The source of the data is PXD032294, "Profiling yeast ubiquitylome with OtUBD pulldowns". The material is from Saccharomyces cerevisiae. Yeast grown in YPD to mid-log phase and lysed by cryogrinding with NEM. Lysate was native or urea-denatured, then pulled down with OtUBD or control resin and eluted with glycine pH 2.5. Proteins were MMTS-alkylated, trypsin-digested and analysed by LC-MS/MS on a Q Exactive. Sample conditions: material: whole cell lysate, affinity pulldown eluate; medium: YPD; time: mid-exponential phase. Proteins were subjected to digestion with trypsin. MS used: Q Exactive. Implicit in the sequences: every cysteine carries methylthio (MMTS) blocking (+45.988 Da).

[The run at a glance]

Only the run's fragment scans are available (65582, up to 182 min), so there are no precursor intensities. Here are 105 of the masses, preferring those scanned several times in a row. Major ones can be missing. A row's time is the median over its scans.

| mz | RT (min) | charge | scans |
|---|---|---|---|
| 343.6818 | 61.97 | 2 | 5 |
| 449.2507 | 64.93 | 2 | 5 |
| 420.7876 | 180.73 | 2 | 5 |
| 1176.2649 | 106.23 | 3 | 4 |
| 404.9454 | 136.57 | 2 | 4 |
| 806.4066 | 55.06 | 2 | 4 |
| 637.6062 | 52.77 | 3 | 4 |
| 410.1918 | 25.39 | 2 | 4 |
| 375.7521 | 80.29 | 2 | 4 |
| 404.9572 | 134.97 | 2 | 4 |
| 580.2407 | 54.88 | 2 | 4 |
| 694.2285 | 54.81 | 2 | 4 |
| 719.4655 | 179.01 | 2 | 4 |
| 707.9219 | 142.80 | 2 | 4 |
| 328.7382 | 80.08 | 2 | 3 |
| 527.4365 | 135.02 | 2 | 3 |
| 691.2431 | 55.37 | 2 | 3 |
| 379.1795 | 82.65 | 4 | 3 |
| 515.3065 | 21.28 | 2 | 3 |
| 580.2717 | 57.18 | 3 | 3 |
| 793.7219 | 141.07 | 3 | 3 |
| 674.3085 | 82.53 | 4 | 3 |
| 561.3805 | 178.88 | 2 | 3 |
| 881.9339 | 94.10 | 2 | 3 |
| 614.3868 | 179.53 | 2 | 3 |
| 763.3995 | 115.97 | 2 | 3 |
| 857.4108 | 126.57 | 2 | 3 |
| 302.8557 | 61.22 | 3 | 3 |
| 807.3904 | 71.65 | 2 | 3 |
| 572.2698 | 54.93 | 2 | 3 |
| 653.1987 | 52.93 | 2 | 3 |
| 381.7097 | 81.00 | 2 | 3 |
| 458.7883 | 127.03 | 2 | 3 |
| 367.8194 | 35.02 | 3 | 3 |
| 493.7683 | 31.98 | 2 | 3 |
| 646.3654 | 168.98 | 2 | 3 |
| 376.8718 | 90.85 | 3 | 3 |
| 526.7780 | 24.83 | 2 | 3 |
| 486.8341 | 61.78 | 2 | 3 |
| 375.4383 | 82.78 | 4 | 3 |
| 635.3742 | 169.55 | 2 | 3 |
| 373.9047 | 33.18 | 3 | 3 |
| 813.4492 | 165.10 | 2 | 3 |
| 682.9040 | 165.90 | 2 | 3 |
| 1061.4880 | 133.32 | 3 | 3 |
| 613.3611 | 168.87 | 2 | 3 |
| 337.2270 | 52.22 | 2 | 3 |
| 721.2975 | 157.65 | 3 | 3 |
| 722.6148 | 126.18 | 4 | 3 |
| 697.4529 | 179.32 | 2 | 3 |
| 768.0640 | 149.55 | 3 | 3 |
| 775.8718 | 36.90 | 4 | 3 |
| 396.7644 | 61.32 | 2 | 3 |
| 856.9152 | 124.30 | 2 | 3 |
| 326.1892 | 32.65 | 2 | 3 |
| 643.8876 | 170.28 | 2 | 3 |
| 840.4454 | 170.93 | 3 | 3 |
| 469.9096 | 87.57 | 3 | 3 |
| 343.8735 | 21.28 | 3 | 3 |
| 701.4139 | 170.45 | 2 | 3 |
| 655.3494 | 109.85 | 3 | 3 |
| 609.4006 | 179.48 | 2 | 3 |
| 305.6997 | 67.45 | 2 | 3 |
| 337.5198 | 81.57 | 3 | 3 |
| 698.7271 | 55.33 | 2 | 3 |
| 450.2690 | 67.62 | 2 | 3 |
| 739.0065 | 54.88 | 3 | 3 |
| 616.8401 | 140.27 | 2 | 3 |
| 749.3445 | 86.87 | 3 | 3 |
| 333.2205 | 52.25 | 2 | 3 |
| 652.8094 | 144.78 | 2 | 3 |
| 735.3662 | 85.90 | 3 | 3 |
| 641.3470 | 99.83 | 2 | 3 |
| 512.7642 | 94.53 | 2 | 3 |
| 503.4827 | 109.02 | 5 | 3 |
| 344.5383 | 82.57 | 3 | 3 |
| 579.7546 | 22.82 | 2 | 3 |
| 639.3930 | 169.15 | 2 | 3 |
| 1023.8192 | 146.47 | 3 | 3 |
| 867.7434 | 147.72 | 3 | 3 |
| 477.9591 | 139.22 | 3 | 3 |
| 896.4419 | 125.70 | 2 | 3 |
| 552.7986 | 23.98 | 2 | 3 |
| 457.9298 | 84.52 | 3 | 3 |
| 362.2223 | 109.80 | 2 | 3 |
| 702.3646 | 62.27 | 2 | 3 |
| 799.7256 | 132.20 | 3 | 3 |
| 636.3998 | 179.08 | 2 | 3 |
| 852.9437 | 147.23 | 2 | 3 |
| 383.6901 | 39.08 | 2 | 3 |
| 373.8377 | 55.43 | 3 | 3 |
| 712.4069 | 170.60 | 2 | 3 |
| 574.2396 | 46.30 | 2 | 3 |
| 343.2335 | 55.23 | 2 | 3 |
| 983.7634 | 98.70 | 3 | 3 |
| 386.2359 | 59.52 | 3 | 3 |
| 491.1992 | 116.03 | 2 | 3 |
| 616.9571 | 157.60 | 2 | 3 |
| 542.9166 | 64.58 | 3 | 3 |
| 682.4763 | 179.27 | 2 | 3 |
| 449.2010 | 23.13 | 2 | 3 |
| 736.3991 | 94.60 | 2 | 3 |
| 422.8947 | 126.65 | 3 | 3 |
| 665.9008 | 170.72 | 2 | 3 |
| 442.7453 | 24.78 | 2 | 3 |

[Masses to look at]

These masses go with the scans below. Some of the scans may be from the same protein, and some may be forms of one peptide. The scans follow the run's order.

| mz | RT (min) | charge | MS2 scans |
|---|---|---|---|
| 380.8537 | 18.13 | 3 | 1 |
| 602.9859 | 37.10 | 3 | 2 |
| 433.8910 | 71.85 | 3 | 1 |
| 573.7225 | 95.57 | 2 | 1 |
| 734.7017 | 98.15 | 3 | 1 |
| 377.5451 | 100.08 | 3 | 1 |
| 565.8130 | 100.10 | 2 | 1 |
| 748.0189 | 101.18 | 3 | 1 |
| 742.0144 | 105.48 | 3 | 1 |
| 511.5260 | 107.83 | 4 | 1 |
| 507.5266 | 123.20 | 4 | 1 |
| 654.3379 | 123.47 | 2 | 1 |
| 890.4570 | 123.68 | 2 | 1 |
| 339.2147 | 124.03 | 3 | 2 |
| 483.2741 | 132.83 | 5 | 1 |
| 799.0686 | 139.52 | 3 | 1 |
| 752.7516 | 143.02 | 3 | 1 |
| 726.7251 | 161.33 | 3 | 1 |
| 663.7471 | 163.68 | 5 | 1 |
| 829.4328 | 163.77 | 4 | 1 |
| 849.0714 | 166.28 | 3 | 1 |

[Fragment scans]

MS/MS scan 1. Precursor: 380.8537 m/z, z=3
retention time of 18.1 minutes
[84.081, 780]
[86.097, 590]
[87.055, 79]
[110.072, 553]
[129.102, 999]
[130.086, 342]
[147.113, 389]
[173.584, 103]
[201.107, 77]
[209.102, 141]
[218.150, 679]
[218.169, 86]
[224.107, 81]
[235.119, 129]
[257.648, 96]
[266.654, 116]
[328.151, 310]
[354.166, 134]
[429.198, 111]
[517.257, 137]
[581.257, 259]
Annotated peaks: y1 (147.113), y2 (218.150), y5 (581.257), b2 (209.102), b3²⁺ (173.584), b4²⁺ (224.107), b6²⁺ (354.166), y1-H2O (129.102), y1-NH3 (130.086), y5-CH4SO (517.257), b3-H2O (328.151), b4-H2O (429.198), imm K-NH3 (84.081), imm L/I (86.097), imm H (110.072)
Interpretation: HAHTLM[+15.9949]TDAK 99%

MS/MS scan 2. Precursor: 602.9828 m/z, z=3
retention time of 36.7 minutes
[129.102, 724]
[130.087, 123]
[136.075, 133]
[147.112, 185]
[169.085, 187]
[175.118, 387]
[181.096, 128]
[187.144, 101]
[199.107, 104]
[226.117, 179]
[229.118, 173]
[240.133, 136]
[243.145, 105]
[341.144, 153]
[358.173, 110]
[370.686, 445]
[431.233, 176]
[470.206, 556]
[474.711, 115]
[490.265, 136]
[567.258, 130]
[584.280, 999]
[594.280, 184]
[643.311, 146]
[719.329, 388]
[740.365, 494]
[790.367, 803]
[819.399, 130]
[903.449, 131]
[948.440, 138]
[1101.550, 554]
Annotated peaks: y1 (147.112), y4 (490.265), y6 (719.329), y7 (790.367), y8 (903.449), y10 (1101.550), y1-H2O (129.102), y1-NH3 (130.087), imm Y (136.075)
Interpretation: KATNKYPTIANDNTQK 90%

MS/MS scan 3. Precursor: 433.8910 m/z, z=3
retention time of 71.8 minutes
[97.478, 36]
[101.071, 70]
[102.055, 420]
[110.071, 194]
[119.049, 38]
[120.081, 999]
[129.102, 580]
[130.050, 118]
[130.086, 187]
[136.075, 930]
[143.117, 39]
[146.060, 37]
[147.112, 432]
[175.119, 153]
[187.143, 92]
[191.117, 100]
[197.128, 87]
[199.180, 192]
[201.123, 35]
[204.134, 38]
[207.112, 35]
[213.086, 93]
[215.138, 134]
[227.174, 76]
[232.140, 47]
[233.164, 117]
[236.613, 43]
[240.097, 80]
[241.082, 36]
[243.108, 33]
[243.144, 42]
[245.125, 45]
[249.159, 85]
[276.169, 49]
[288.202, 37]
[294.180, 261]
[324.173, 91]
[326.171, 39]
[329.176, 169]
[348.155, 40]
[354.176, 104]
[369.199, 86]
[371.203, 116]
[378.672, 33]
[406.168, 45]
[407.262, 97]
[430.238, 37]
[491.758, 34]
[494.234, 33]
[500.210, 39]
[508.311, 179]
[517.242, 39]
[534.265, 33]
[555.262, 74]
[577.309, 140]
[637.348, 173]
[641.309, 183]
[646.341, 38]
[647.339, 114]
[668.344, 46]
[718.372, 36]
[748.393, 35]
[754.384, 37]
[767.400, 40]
Annotated peaks: y1 (147.112), y2 (294.180), y3 (407.262), y3²⁺ (204.134), y4 (508.311), y5 (637.348), b2 (243.144), b3 (371.203), b4 (534.265), y1-H2O (129.102), y1-NH3 (130.086), y2-H2O (276.169), y6-H2O (748.393), b3-NH3 (354.176), b4-NH3 (517.242), TL-CO internal (187.143), TL-H2O internal (197.128), TL internal (215.138), NQ internal (243.108), NQY internal (406.168), imm Q (101.071), imm E (102.055), imm F (120.081), imm Y (136.075)
Interpretation: KNQYEETLFK 99%

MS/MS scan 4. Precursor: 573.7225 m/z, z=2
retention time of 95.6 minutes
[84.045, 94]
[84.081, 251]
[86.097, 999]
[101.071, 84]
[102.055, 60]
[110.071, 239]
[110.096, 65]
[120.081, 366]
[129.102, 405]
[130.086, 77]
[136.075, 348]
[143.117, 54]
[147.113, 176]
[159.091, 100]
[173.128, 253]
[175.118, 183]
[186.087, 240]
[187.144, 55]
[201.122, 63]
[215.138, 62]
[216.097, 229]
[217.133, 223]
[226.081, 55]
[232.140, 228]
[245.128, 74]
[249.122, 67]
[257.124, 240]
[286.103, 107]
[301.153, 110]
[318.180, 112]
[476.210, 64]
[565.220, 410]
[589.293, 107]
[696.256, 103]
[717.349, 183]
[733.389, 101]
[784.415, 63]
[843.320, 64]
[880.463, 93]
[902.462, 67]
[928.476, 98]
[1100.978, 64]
Annotated peaks: y1 (175.118), y2 (232.140), y5 (565.220), y6 (696.256), y7 (843.320), b3-H2O (286.103), imm F (120.081)
Interpretation: SDTFMPCSGR 99%

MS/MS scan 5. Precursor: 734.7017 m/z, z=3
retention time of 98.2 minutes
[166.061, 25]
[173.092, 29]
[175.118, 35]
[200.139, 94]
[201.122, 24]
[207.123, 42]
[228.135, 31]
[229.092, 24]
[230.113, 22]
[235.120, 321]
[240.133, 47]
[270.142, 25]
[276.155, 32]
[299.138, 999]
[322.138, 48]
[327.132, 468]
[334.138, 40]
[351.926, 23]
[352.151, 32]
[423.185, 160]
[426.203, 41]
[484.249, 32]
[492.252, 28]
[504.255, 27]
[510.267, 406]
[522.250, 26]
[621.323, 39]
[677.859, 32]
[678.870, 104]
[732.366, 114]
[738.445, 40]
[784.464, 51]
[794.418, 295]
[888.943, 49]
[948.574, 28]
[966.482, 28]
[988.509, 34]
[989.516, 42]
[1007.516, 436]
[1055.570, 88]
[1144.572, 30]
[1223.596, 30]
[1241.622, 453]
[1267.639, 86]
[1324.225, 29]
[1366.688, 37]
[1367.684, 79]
Annotated peaks: y2 (276.155), y4 (510.267), y9 (1007.516), y9²⁺ (504.255), y10 (1144.572), y11 (1241.622), y11²⁺ (621.323), y12²⁺ (677.859), y16²⁺ (888.943), b2 (327.132), b3 (426.203), y4-H2O (492.252), y9-H2O (989.516), a2 (299.138), VT internal (201.122), PH-CO internal (207.123), PH internal (235.120), SYA internal (322.138), TSY-H2O internal (334.138), TSY internal (352.151), TSYA internal (423.185)
Interpretation: YYVTSYALPHPTEGIPHEK 90%

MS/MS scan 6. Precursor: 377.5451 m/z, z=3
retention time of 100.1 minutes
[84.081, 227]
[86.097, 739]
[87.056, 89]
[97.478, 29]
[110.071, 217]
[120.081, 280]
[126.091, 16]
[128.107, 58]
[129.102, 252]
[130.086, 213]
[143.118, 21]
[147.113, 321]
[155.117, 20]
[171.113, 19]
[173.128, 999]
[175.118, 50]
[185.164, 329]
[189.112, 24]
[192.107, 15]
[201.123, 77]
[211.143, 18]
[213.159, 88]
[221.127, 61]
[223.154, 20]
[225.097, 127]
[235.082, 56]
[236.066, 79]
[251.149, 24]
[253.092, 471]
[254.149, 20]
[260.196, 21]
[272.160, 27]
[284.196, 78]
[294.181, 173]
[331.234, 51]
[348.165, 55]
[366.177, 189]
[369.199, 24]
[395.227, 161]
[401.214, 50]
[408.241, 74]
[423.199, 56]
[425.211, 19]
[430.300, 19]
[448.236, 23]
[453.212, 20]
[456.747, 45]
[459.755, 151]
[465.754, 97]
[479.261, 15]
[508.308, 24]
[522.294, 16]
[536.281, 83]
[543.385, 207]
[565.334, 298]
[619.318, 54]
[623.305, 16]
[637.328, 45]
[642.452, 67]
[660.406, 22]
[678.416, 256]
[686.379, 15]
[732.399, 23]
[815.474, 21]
Annotated peaks: y1 (147.113), y2 (294.181), y3 (395.227), y4 (508.308), y5 (565.334), y6 (678.416), y7 (815.474), y7²⁺ (408.241), y8²⁺ (465.754), y9²⁺ (522.294), b2 (201.123), b4 (453.212), b6 (623.305), y1-H2O (129.102), y1-NH3 (130.086), y3-H2O²⁺ (189.112), y6-H2O (660.406), y8-H2O²⁺ (456.747), a2 (173.128), a4 (425.211), LG-CO internal (143.118), LG internal (171.113), HL-CO internal (223.154), DH-CO internal (225.097), HL internal (251.149), DH internal (253.092), GLT-H2O internal (254.149), GLT internal (272.160), LGL internal (284.196), LDH internal (366.177), DHLG internal (423.199), LDHL internal (479.261), imm K-NH3 (84.081), imm L/I (86.097), imm H (110.071), imm F (120.081)
Interpretation: SLDHLGLTFK 99%

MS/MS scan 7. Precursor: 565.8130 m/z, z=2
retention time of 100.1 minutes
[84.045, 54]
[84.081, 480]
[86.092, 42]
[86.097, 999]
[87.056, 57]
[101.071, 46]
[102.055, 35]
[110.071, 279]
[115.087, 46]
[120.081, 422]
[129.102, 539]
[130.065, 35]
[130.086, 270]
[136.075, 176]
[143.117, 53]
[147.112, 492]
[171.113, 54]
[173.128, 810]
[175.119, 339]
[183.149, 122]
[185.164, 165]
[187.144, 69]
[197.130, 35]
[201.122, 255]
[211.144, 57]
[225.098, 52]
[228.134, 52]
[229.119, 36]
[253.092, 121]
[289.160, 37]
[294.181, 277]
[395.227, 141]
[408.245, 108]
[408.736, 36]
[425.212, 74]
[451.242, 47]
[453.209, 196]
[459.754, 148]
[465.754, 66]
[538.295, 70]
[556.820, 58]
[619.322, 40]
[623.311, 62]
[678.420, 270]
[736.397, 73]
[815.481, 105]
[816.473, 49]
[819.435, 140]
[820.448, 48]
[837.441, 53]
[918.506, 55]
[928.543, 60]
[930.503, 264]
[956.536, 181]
Same neutral mass as scan 6, at another charge and at about the same time. Recurring here: that scan's b6, y1, y2, y3, y6, y7, y7²⁺ and y8²⁺.
Annotated peaks: y1 (147.112), y2 (294.181), y3 (395.227), y6 (678.420), y7 (815.481), y7²⁺ (408.245), y8 (930.503), y8²⁺ (465.754), b2 (201.122), b4 (453.209), b6 (623.311), b7 (736.397), b8 (837.441), y1-H2O (129.102), y1-NH3 (130.086), b8-H2O (819.435), a2 (173.128), a4 (425.212), LG-CO internal (143.117), LG internal (171.113), DH-CO internal (225.098), LD internal (229.119), DH internal (253.092), imm K-NH3 (84.081), imm L/I (86.097), imm H (110.071), imm F (120.081)
Interpretation: SLDHLGLTFK 99%

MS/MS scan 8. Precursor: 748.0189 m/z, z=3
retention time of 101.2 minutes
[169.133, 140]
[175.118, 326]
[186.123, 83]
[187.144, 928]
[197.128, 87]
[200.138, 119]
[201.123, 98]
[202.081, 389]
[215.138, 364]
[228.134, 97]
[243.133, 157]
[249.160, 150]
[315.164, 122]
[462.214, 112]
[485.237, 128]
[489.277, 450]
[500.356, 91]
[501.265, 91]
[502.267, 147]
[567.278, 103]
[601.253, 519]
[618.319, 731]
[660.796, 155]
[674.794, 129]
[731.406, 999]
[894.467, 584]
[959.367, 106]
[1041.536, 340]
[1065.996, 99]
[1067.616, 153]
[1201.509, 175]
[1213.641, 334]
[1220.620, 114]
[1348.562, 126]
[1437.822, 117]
Annotated peaks: y1 (175.118), y4 (489.277), y5 (618.319), y6 (731.406), y7 (894.467), y8 (1041.536), b2 (243.133), b7²⁺ (462.214), b9 (1201.509), b9²⁺ (601.253), b10²⁺ (674.794), a2 (215.138), NL-CO internal (200.138), SN internal (202.081), NL internal (228.134), SNL internal (315.164)
Interpretation: IEEERHEYDFYIESNLR 99%

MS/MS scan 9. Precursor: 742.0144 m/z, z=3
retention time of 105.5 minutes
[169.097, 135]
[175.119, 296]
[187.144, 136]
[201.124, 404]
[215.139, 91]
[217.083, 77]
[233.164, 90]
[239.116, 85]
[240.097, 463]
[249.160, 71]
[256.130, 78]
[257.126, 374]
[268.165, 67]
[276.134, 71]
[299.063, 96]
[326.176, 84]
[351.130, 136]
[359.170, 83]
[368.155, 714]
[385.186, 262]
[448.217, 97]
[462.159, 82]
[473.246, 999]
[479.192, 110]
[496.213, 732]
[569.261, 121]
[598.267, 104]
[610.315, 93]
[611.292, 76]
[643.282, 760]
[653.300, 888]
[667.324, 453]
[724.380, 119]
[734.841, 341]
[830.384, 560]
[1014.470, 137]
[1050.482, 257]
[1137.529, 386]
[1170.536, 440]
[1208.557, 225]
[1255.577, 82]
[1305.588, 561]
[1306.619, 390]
Annotated peaks: y1 (175.119), y4 (473.246), y5 (610.315), y6 (667.324), y7 (830.384), y9 (1050.482), y10 (1137.529), y10²⁺ (569.261), y11 (1208.557), y12 (1305.588), y12²⁺ (653.300), y13²⁺ (734.841), b2 (240.097), b3 (368.155), b4 (496.213), b5 (643.282), y3-NH3 (359.170), b3-NH3 (351.130), b4-NH3 (479.192), PA internal (169.097), PAS internal (256.130), QQ internal (257.126), QF internal (276.134)
Interpretation: [-17.0265]-QQQQFLYPASGYYGHPSNR 99%

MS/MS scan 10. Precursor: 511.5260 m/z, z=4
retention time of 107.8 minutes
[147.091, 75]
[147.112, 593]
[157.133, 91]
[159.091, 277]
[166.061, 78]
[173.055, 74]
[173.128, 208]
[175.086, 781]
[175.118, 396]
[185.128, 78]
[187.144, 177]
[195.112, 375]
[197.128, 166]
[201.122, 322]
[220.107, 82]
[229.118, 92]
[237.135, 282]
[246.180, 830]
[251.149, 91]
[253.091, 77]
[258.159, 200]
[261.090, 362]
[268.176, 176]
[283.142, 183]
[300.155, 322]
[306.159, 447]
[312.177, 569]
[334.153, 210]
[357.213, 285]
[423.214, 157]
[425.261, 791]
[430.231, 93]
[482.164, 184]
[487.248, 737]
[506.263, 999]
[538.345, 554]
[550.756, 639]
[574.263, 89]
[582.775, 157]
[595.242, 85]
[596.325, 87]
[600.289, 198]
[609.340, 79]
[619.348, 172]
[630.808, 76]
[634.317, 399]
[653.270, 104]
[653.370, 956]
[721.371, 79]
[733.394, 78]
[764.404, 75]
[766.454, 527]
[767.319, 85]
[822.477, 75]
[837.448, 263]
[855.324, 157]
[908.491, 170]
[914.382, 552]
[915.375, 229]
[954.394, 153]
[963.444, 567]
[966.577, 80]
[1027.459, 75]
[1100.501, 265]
Annotated peaks: y1 (175.118), y2 (312.177), y3 (425.261), y4 (538.345), y5 (653.370), y6 (766.454), y8 (966.577), b9²⁺ (582.775), b2-NH3 (268.176), b9-NH3²⁺ (574.263), b10-NH3²⁺ (630.808)
Interpretation: KRPYQQEM[+15.9949]SLLDILHR 99%

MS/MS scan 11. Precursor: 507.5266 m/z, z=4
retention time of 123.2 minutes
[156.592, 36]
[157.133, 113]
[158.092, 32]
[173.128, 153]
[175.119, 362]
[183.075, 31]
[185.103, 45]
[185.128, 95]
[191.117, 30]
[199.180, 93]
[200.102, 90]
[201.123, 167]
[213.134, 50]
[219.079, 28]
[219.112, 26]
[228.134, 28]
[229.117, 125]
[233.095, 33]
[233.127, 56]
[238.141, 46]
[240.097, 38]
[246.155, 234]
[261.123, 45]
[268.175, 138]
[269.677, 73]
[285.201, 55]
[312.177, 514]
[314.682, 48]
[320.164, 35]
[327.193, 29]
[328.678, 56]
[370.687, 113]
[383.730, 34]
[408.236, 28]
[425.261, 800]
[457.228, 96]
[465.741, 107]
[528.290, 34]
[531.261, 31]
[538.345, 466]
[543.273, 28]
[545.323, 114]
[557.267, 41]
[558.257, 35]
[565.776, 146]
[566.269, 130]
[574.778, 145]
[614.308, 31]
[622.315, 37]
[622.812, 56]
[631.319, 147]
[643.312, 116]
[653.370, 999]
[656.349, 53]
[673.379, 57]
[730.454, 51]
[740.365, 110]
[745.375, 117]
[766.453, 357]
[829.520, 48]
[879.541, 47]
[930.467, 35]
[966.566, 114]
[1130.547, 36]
Relative to scan 10, this peptide measures about 16.00 Da lighter. Shared peaks include scan 10's y1, y2, y3, y4, y5, y6 and y8. Shifted by that mass, divided by the ion's charge: scan 10's b9²⁺ to 574.778.
Annotated peaks: y1 (175.119), y2 (312.177), y2²⁺ (156.592), y3 (425.261), y3²⁺ (213.134), y4 (538.345), y4²⁺ (269.677), y5 (653.370), y6 (766.453), y6²⁺ (383.730), y7 (879.541), y8 (966.566), b2 (285.201), b4 (545.323), b5 (673.379), b7²⁺ (465.741), b8²⁺ (531.261), b9²⁺ (574.778), b10²⁺ (631.319), b12²⁺ (745.375), y1-NH3 (158.092), y3-NH3 (408.236), b2-NH3 (268.175), b4-NH3 (528.290), b5-NH3 (656.349), b5-NH3²⁺ (328.678), b7-NH3²⁺ (457.228), b9-H2O (1130.547), b9-H2O²⁺ (565.776), b9-NH3²⁺ (566.269), b10-H2O²⁺ (622.315), b10-NH3²⁺ (622.812), SL-CO internal (173.128), SL internal (201.123), MS internal (219.079), LD internal (229.117), PY-CO internal (233.127), PY internal (261.123)
Interpretation: KRPYQQEMSLLDILHR 99%

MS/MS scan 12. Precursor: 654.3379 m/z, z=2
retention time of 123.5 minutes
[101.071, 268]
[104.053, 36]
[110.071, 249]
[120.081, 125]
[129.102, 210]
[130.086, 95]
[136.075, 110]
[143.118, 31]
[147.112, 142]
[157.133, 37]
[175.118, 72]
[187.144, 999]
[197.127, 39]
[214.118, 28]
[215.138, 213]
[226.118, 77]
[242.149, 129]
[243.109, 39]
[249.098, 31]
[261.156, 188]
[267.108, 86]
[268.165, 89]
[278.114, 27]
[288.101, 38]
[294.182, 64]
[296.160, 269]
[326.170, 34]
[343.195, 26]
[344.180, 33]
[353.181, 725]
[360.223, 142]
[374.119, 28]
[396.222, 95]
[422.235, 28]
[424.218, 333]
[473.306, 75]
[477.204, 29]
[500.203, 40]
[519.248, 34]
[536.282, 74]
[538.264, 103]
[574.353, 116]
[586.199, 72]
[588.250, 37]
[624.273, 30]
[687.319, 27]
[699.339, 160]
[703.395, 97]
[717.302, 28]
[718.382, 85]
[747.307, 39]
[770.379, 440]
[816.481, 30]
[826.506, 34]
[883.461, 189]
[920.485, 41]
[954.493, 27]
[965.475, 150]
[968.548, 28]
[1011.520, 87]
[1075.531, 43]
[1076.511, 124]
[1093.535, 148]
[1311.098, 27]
Annotated peaks: y1 (147.112), y2 (261.156), y3 (360.223), y4 (473.306), y5 (574.353), y6 (703.395), y7 (816.481), y8 (965.475), y9 (1093.535), b2 (215.138), b3 (343.195), y1-H2O (129.102), y1-NH3 (130.086), y9-H2O (1075.531), y9-NH3 (1076.511), y9-H2O²⁺ (538.264), b2-H2O (197.127), b3-NH3 (326.170), b5-NH3 (588.250), a2 (187.144), LET internal (344.180), imm Q (101.071)
Interpretation: TIQCLETIVNK 99%

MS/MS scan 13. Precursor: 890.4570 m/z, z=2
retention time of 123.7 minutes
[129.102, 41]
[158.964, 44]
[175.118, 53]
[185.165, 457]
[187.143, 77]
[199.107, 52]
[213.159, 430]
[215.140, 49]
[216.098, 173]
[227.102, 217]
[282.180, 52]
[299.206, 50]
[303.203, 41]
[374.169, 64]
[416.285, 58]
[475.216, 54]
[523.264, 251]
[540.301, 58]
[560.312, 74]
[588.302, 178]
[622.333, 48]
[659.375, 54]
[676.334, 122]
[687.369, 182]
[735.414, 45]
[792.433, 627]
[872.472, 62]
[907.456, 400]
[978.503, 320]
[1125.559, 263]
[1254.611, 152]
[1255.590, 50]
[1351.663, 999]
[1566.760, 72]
Annotated peaks: none
Interpretation: unidentified

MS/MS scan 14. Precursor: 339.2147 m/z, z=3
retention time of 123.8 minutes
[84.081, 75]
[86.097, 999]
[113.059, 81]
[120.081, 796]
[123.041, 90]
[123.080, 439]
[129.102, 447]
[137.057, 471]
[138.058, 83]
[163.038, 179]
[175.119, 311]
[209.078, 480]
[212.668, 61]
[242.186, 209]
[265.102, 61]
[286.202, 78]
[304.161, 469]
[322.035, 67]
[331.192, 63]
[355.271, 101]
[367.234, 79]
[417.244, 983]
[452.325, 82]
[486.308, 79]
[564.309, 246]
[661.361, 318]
Annotated peaks: y1 (175.119), y2 (304.161), y3 (417.244), y4 (564.309), y5 (661.361), y5²⁺ (331.192), b2 (242.186), b3 (355.271), b4 (452.325), KIPF internal (486.308), imm K-NH3 (84.081), imm L/I (86.097), imm F (120.081)
Interpretation: LKIPFLER 99%

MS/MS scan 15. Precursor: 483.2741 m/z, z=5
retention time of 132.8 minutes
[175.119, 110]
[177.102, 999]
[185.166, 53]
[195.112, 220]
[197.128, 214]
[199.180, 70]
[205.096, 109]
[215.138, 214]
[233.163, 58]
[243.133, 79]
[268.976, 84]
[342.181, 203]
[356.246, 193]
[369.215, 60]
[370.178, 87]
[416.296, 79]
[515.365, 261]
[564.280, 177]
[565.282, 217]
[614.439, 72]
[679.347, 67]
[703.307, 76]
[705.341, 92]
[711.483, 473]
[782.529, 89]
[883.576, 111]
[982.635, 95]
Annotated peaks: y1 (175.119), y3 (416.296), y4 (515.365), y5 (614.439), y6 (711.483), y6²⁺ (356.246), y7 (782.529), y8 (883.576), y9 (982.635), b2 (205.096), a2 (177.102), PV internal (197.128), EI-CO internal (215.138), EI internal (243.133)
Interpretation: GFEIIDALHEHPAVTAPVVLKR 90%

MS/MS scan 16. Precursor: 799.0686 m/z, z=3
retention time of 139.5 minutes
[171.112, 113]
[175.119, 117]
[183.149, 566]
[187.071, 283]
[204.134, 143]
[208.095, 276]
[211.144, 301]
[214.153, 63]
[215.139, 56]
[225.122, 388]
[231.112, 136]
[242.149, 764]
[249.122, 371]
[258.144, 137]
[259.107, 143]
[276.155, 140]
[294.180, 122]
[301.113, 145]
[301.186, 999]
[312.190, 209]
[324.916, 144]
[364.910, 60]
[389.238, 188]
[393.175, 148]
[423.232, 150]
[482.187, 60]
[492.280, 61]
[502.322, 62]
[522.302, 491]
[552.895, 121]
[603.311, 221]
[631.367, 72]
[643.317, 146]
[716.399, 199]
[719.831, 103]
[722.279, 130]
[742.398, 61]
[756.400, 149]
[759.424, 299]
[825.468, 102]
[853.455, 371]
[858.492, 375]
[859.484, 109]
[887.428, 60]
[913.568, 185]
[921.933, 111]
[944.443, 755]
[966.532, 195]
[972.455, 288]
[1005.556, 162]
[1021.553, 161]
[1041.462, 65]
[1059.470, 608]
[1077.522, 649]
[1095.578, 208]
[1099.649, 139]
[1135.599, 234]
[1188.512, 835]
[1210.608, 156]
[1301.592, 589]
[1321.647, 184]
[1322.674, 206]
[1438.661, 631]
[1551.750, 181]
Annotated peaks: y1 (175.119), y3 (423.232), y4 (522.302), y7 (887.428), y8 (944.443), y9 (1059.470), y10 (1188.512), y11 (1301.592), y12 (1438.661), y12²⁺ (719.831), y13 (1551.750), y15²⁺ (921.933), y16²⁺ (972.455), y18²⁺ (1077.522), b2 (242.149), b6 (716.399), y9-H2O (1041.462), b2-NH3 (225.122), a2 (214.153), PI-CO internal (183.149), PI internal (211.144), IT internal (215.139), FT-H2O internal (231.112), FT internal (249.122), PIT-H2O internal (294.180), PIT internal (312.190), TYQ internal (393.175), PITYQ internal (603.311)
Interpretation: IQPITYQLHIEN[+0.9840]GSYDVFTR 99%

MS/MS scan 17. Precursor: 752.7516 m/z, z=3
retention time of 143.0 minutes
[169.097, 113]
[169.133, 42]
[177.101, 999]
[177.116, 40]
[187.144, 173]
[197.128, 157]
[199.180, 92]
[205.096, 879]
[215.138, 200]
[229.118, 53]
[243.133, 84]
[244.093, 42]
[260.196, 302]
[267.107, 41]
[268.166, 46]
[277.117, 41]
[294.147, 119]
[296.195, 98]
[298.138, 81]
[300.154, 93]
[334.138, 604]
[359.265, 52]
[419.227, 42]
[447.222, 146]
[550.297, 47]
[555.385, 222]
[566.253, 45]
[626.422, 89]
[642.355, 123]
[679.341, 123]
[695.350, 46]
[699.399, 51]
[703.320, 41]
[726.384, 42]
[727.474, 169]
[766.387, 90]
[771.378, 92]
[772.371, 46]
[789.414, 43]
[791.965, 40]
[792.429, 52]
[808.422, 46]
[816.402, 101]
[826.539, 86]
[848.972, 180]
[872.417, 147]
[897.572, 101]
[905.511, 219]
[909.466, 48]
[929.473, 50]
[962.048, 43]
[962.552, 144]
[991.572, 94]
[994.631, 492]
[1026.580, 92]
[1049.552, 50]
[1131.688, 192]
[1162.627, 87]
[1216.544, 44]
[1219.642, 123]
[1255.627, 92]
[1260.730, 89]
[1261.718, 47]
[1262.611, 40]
Against scan 15, this peptide measures about 156.10 Da lighter. Recurring here: scan 15's b2. Moved by the same mass: that scan's y3 to 260.196 (y2 here), y4 to 359.265 (y3 here), y6 to 555.385 (y5 here), y7 to 626.422 (y6 here), y8 to 727.474 (y7 here).
Annotated peaks: y2 (260.196), y3 (359.265), y5 (555.385), y6 (626.422), y7 (727.474), y8 (826.539), y9 (897.572), y10 (994.631), y11 (1131.688), y12 (1260.730), y13²⁺ (699.399), y16²⁺ (848.972), y17²⁺ (905.511), y18²⁺ (962.048), y19²⁺ (1026.580), b2 (205.096), b3 (334.138), b4 (447.222), b11 (1262.611), a2 (177.101), a4 (419.227), PA internal (169.097), PV-CO internal (169.133), PV internal (197.128), EI-CO internal (215.138), ID internal (229.118), EI internal (243.133), HE internal (267.107), PAV internal (268.166), FE internal (277.117), PVV internal (296.195), IDA internal (300.154)
Interpretation: GFEIIDALHEHPAVTAPVVLK 99%

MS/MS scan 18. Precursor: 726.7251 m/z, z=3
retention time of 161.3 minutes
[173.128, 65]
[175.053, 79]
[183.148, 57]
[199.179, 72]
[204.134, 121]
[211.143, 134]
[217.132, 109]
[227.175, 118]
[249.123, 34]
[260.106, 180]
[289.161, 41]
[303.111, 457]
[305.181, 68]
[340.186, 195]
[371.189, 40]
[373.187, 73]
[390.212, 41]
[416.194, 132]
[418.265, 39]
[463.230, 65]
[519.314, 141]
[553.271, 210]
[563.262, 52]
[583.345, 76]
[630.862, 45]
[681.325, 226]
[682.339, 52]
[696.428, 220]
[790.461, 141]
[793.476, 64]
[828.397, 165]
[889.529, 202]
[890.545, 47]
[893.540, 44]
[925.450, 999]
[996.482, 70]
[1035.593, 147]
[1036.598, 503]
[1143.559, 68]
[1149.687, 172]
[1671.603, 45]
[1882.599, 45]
Annotated peaks: y2 (289.161), y3 (390.212), y4 (553.271), y5 (681.325), y6 (828.397), y7 (925.450), y7²⁺ (463.230), y8 (996.482), y9 (1143.559), b2 (227.175), b5 (583.345), b6 (696.428), b7 (793.476), b9 (1035.593), y3-NH3 (373.187), b8-NH3 (889.529), a2 (199.179), IP-CO internal (183.148), IP internal (211.143), EIP internal (340.186), QEI internal (371.189)
Interpretation: LLVQEIPLEFAPFQYTNR 99%

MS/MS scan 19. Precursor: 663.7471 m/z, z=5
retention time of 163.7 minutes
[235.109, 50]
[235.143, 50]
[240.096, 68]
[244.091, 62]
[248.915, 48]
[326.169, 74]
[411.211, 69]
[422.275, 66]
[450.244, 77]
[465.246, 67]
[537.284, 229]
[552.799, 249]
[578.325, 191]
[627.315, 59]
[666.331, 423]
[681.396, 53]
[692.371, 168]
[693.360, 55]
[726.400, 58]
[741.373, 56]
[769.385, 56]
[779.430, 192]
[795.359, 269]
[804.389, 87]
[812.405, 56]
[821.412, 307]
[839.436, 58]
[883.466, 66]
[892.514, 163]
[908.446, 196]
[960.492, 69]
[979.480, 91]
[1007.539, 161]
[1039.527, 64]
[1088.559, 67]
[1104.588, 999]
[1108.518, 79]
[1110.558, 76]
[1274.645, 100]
Annotated peaks: y3 (422.275), y6 (779.430), y7 (892.514), y8 (1007.539), y9 (1104.588), y9²⁺ (552.799), b2-H2O (240.096), b4-H2O (465.246), b5-H2O (578.325), b6-H2O (692.371), b6-NH3 (693.360), b7-H2O (821.412), b7-H2O²⁺ (411.211), YA internal (235.109), NE internal (244.091), PDL internal (326.169)
Interpretation: EQKPINEVYAQVTHLFQNAPDLLEDFKK 60%; or other 40%

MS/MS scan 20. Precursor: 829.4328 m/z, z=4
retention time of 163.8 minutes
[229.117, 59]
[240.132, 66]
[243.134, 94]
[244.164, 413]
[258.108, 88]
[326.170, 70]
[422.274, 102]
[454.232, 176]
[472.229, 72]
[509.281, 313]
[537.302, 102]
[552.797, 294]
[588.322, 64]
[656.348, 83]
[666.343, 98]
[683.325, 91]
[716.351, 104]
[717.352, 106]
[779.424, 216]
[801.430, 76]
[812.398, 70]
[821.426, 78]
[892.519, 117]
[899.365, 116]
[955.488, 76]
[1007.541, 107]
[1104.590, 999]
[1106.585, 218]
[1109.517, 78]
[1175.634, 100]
Annotated peaks: y3 (422.274), y4 (537.302), y5 (666.343), y6 (779.424), y7 (892.519), y8 (1007.541), y9 (1104.590), y9²⁺ (552.797), y10 (1175.634), y10²⁺ (588.322), b2 (258.108), b7-H2O (821.426), EV internal (229.117), LE internal (243.134), PDL internal (326.170), PDLLED internal (683.325)
Interpretation: EQKPINEVYAQVTHLFQNAPDLLEDFKK 90%

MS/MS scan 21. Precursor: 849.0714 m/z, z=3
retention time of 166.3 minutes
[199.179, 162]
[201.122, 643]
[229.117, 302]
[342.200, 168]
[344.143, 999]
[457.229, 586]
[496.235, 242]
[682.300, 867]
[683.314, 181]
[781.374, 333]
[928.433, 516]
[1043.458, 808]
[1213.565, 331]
Annotated peaks: y4 (496.235), y6 (682.300), y7 (781.374), y8 (928.433), y9 (1043.458), y11 (1213.565), b2 (229.117), b3 (344.143), b4 (457.229), a2 (201.122), LDL internal (342.200)
Interpretation: DLDLLSSQLSEMGLDFVGEDAYK 90%

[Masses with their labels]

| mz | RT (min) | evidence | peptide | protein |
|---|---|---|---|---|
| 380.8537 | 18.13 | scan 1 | HAHTLM[+15.9949]TDAK | SIN3 |
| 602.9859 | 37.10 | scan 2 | KATNKYPTIANDNTQK | SIN3 |
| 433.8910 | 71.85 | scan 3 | KNQYEETLFK | SIN3 |
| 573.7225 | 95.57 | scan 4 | SDTFMPCSGR | SIN3 |
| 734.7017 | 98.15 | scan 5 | YYVTSYALPHPTEGIPHEK | SIN3 |
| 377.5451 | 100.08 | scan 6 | SLDHLGLTFK | SIN3 |
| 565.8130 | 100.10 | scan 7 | SLDHLGLTFK | SIN3 |
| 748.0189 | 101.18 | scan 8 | IEEERHEYDFYIESNLR | SIN3 |
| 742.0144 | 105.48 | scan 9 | [-17.0265]-QQQQFLYPASGYYGHPSNR | SIN3 |
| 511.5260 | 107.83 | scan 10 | KRPYQQEM[+15.9949]SLLDILHR | SIN3 |
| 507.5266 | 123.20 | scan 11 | KRPYQQEMSLLDILHR | SIN3 |
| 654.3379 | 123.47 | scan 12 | TIQCLETIVNK | SIN3 |
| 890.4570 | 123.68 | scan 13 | unknown | - |
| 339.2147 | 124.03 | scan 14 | LKIPFLER | SIN3 |
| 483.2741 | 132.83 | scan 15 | GFEIIDALHEHPAVTAPVVLKR | SIN3 |
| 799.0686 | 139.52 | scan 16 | IQPITYQLHIEN[+0.9840]GSYDVFTR | SIN3 |
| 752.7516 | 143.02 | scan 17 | GFEIIDALHEHPAVTAPVVLK | SIN3 |
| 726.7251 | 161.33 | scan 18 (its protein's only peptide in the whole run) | LLVQEIPLEFAPFQYTNR | CRT10 (rests on one peptide) |
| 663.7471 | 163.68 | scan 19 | EQKPINEVYAQVTHLFQNAPDLLEDFKK (uncertain) | SIN3, if the peptide is right |
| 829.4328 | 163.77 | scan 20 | EQKPINEVYAQVTHLFQNAPDLLEDFKK | SIN3 |
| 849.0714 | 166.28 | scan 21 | DLDLLSSQLSEMGLDFVGEDAYK | SIN3 |

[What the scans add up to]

- Scans 1, 2, 3, 4, 5, 6, 7, 8, 9, 10, 11, 12, 14, 15, 16, 17, 20 and 21: 16 peptides of Transcriptional regulatory protein SIN3 (SIN3, P22579). These scans cover residues 442-469, 516-534, 761-770, 800-837, 876-897, 927-936, 1056-1071, 1183-1205, 1252-1261, 1336-1362 and 1393-1428 of its 1536 residues. Scan 19 may belong here too.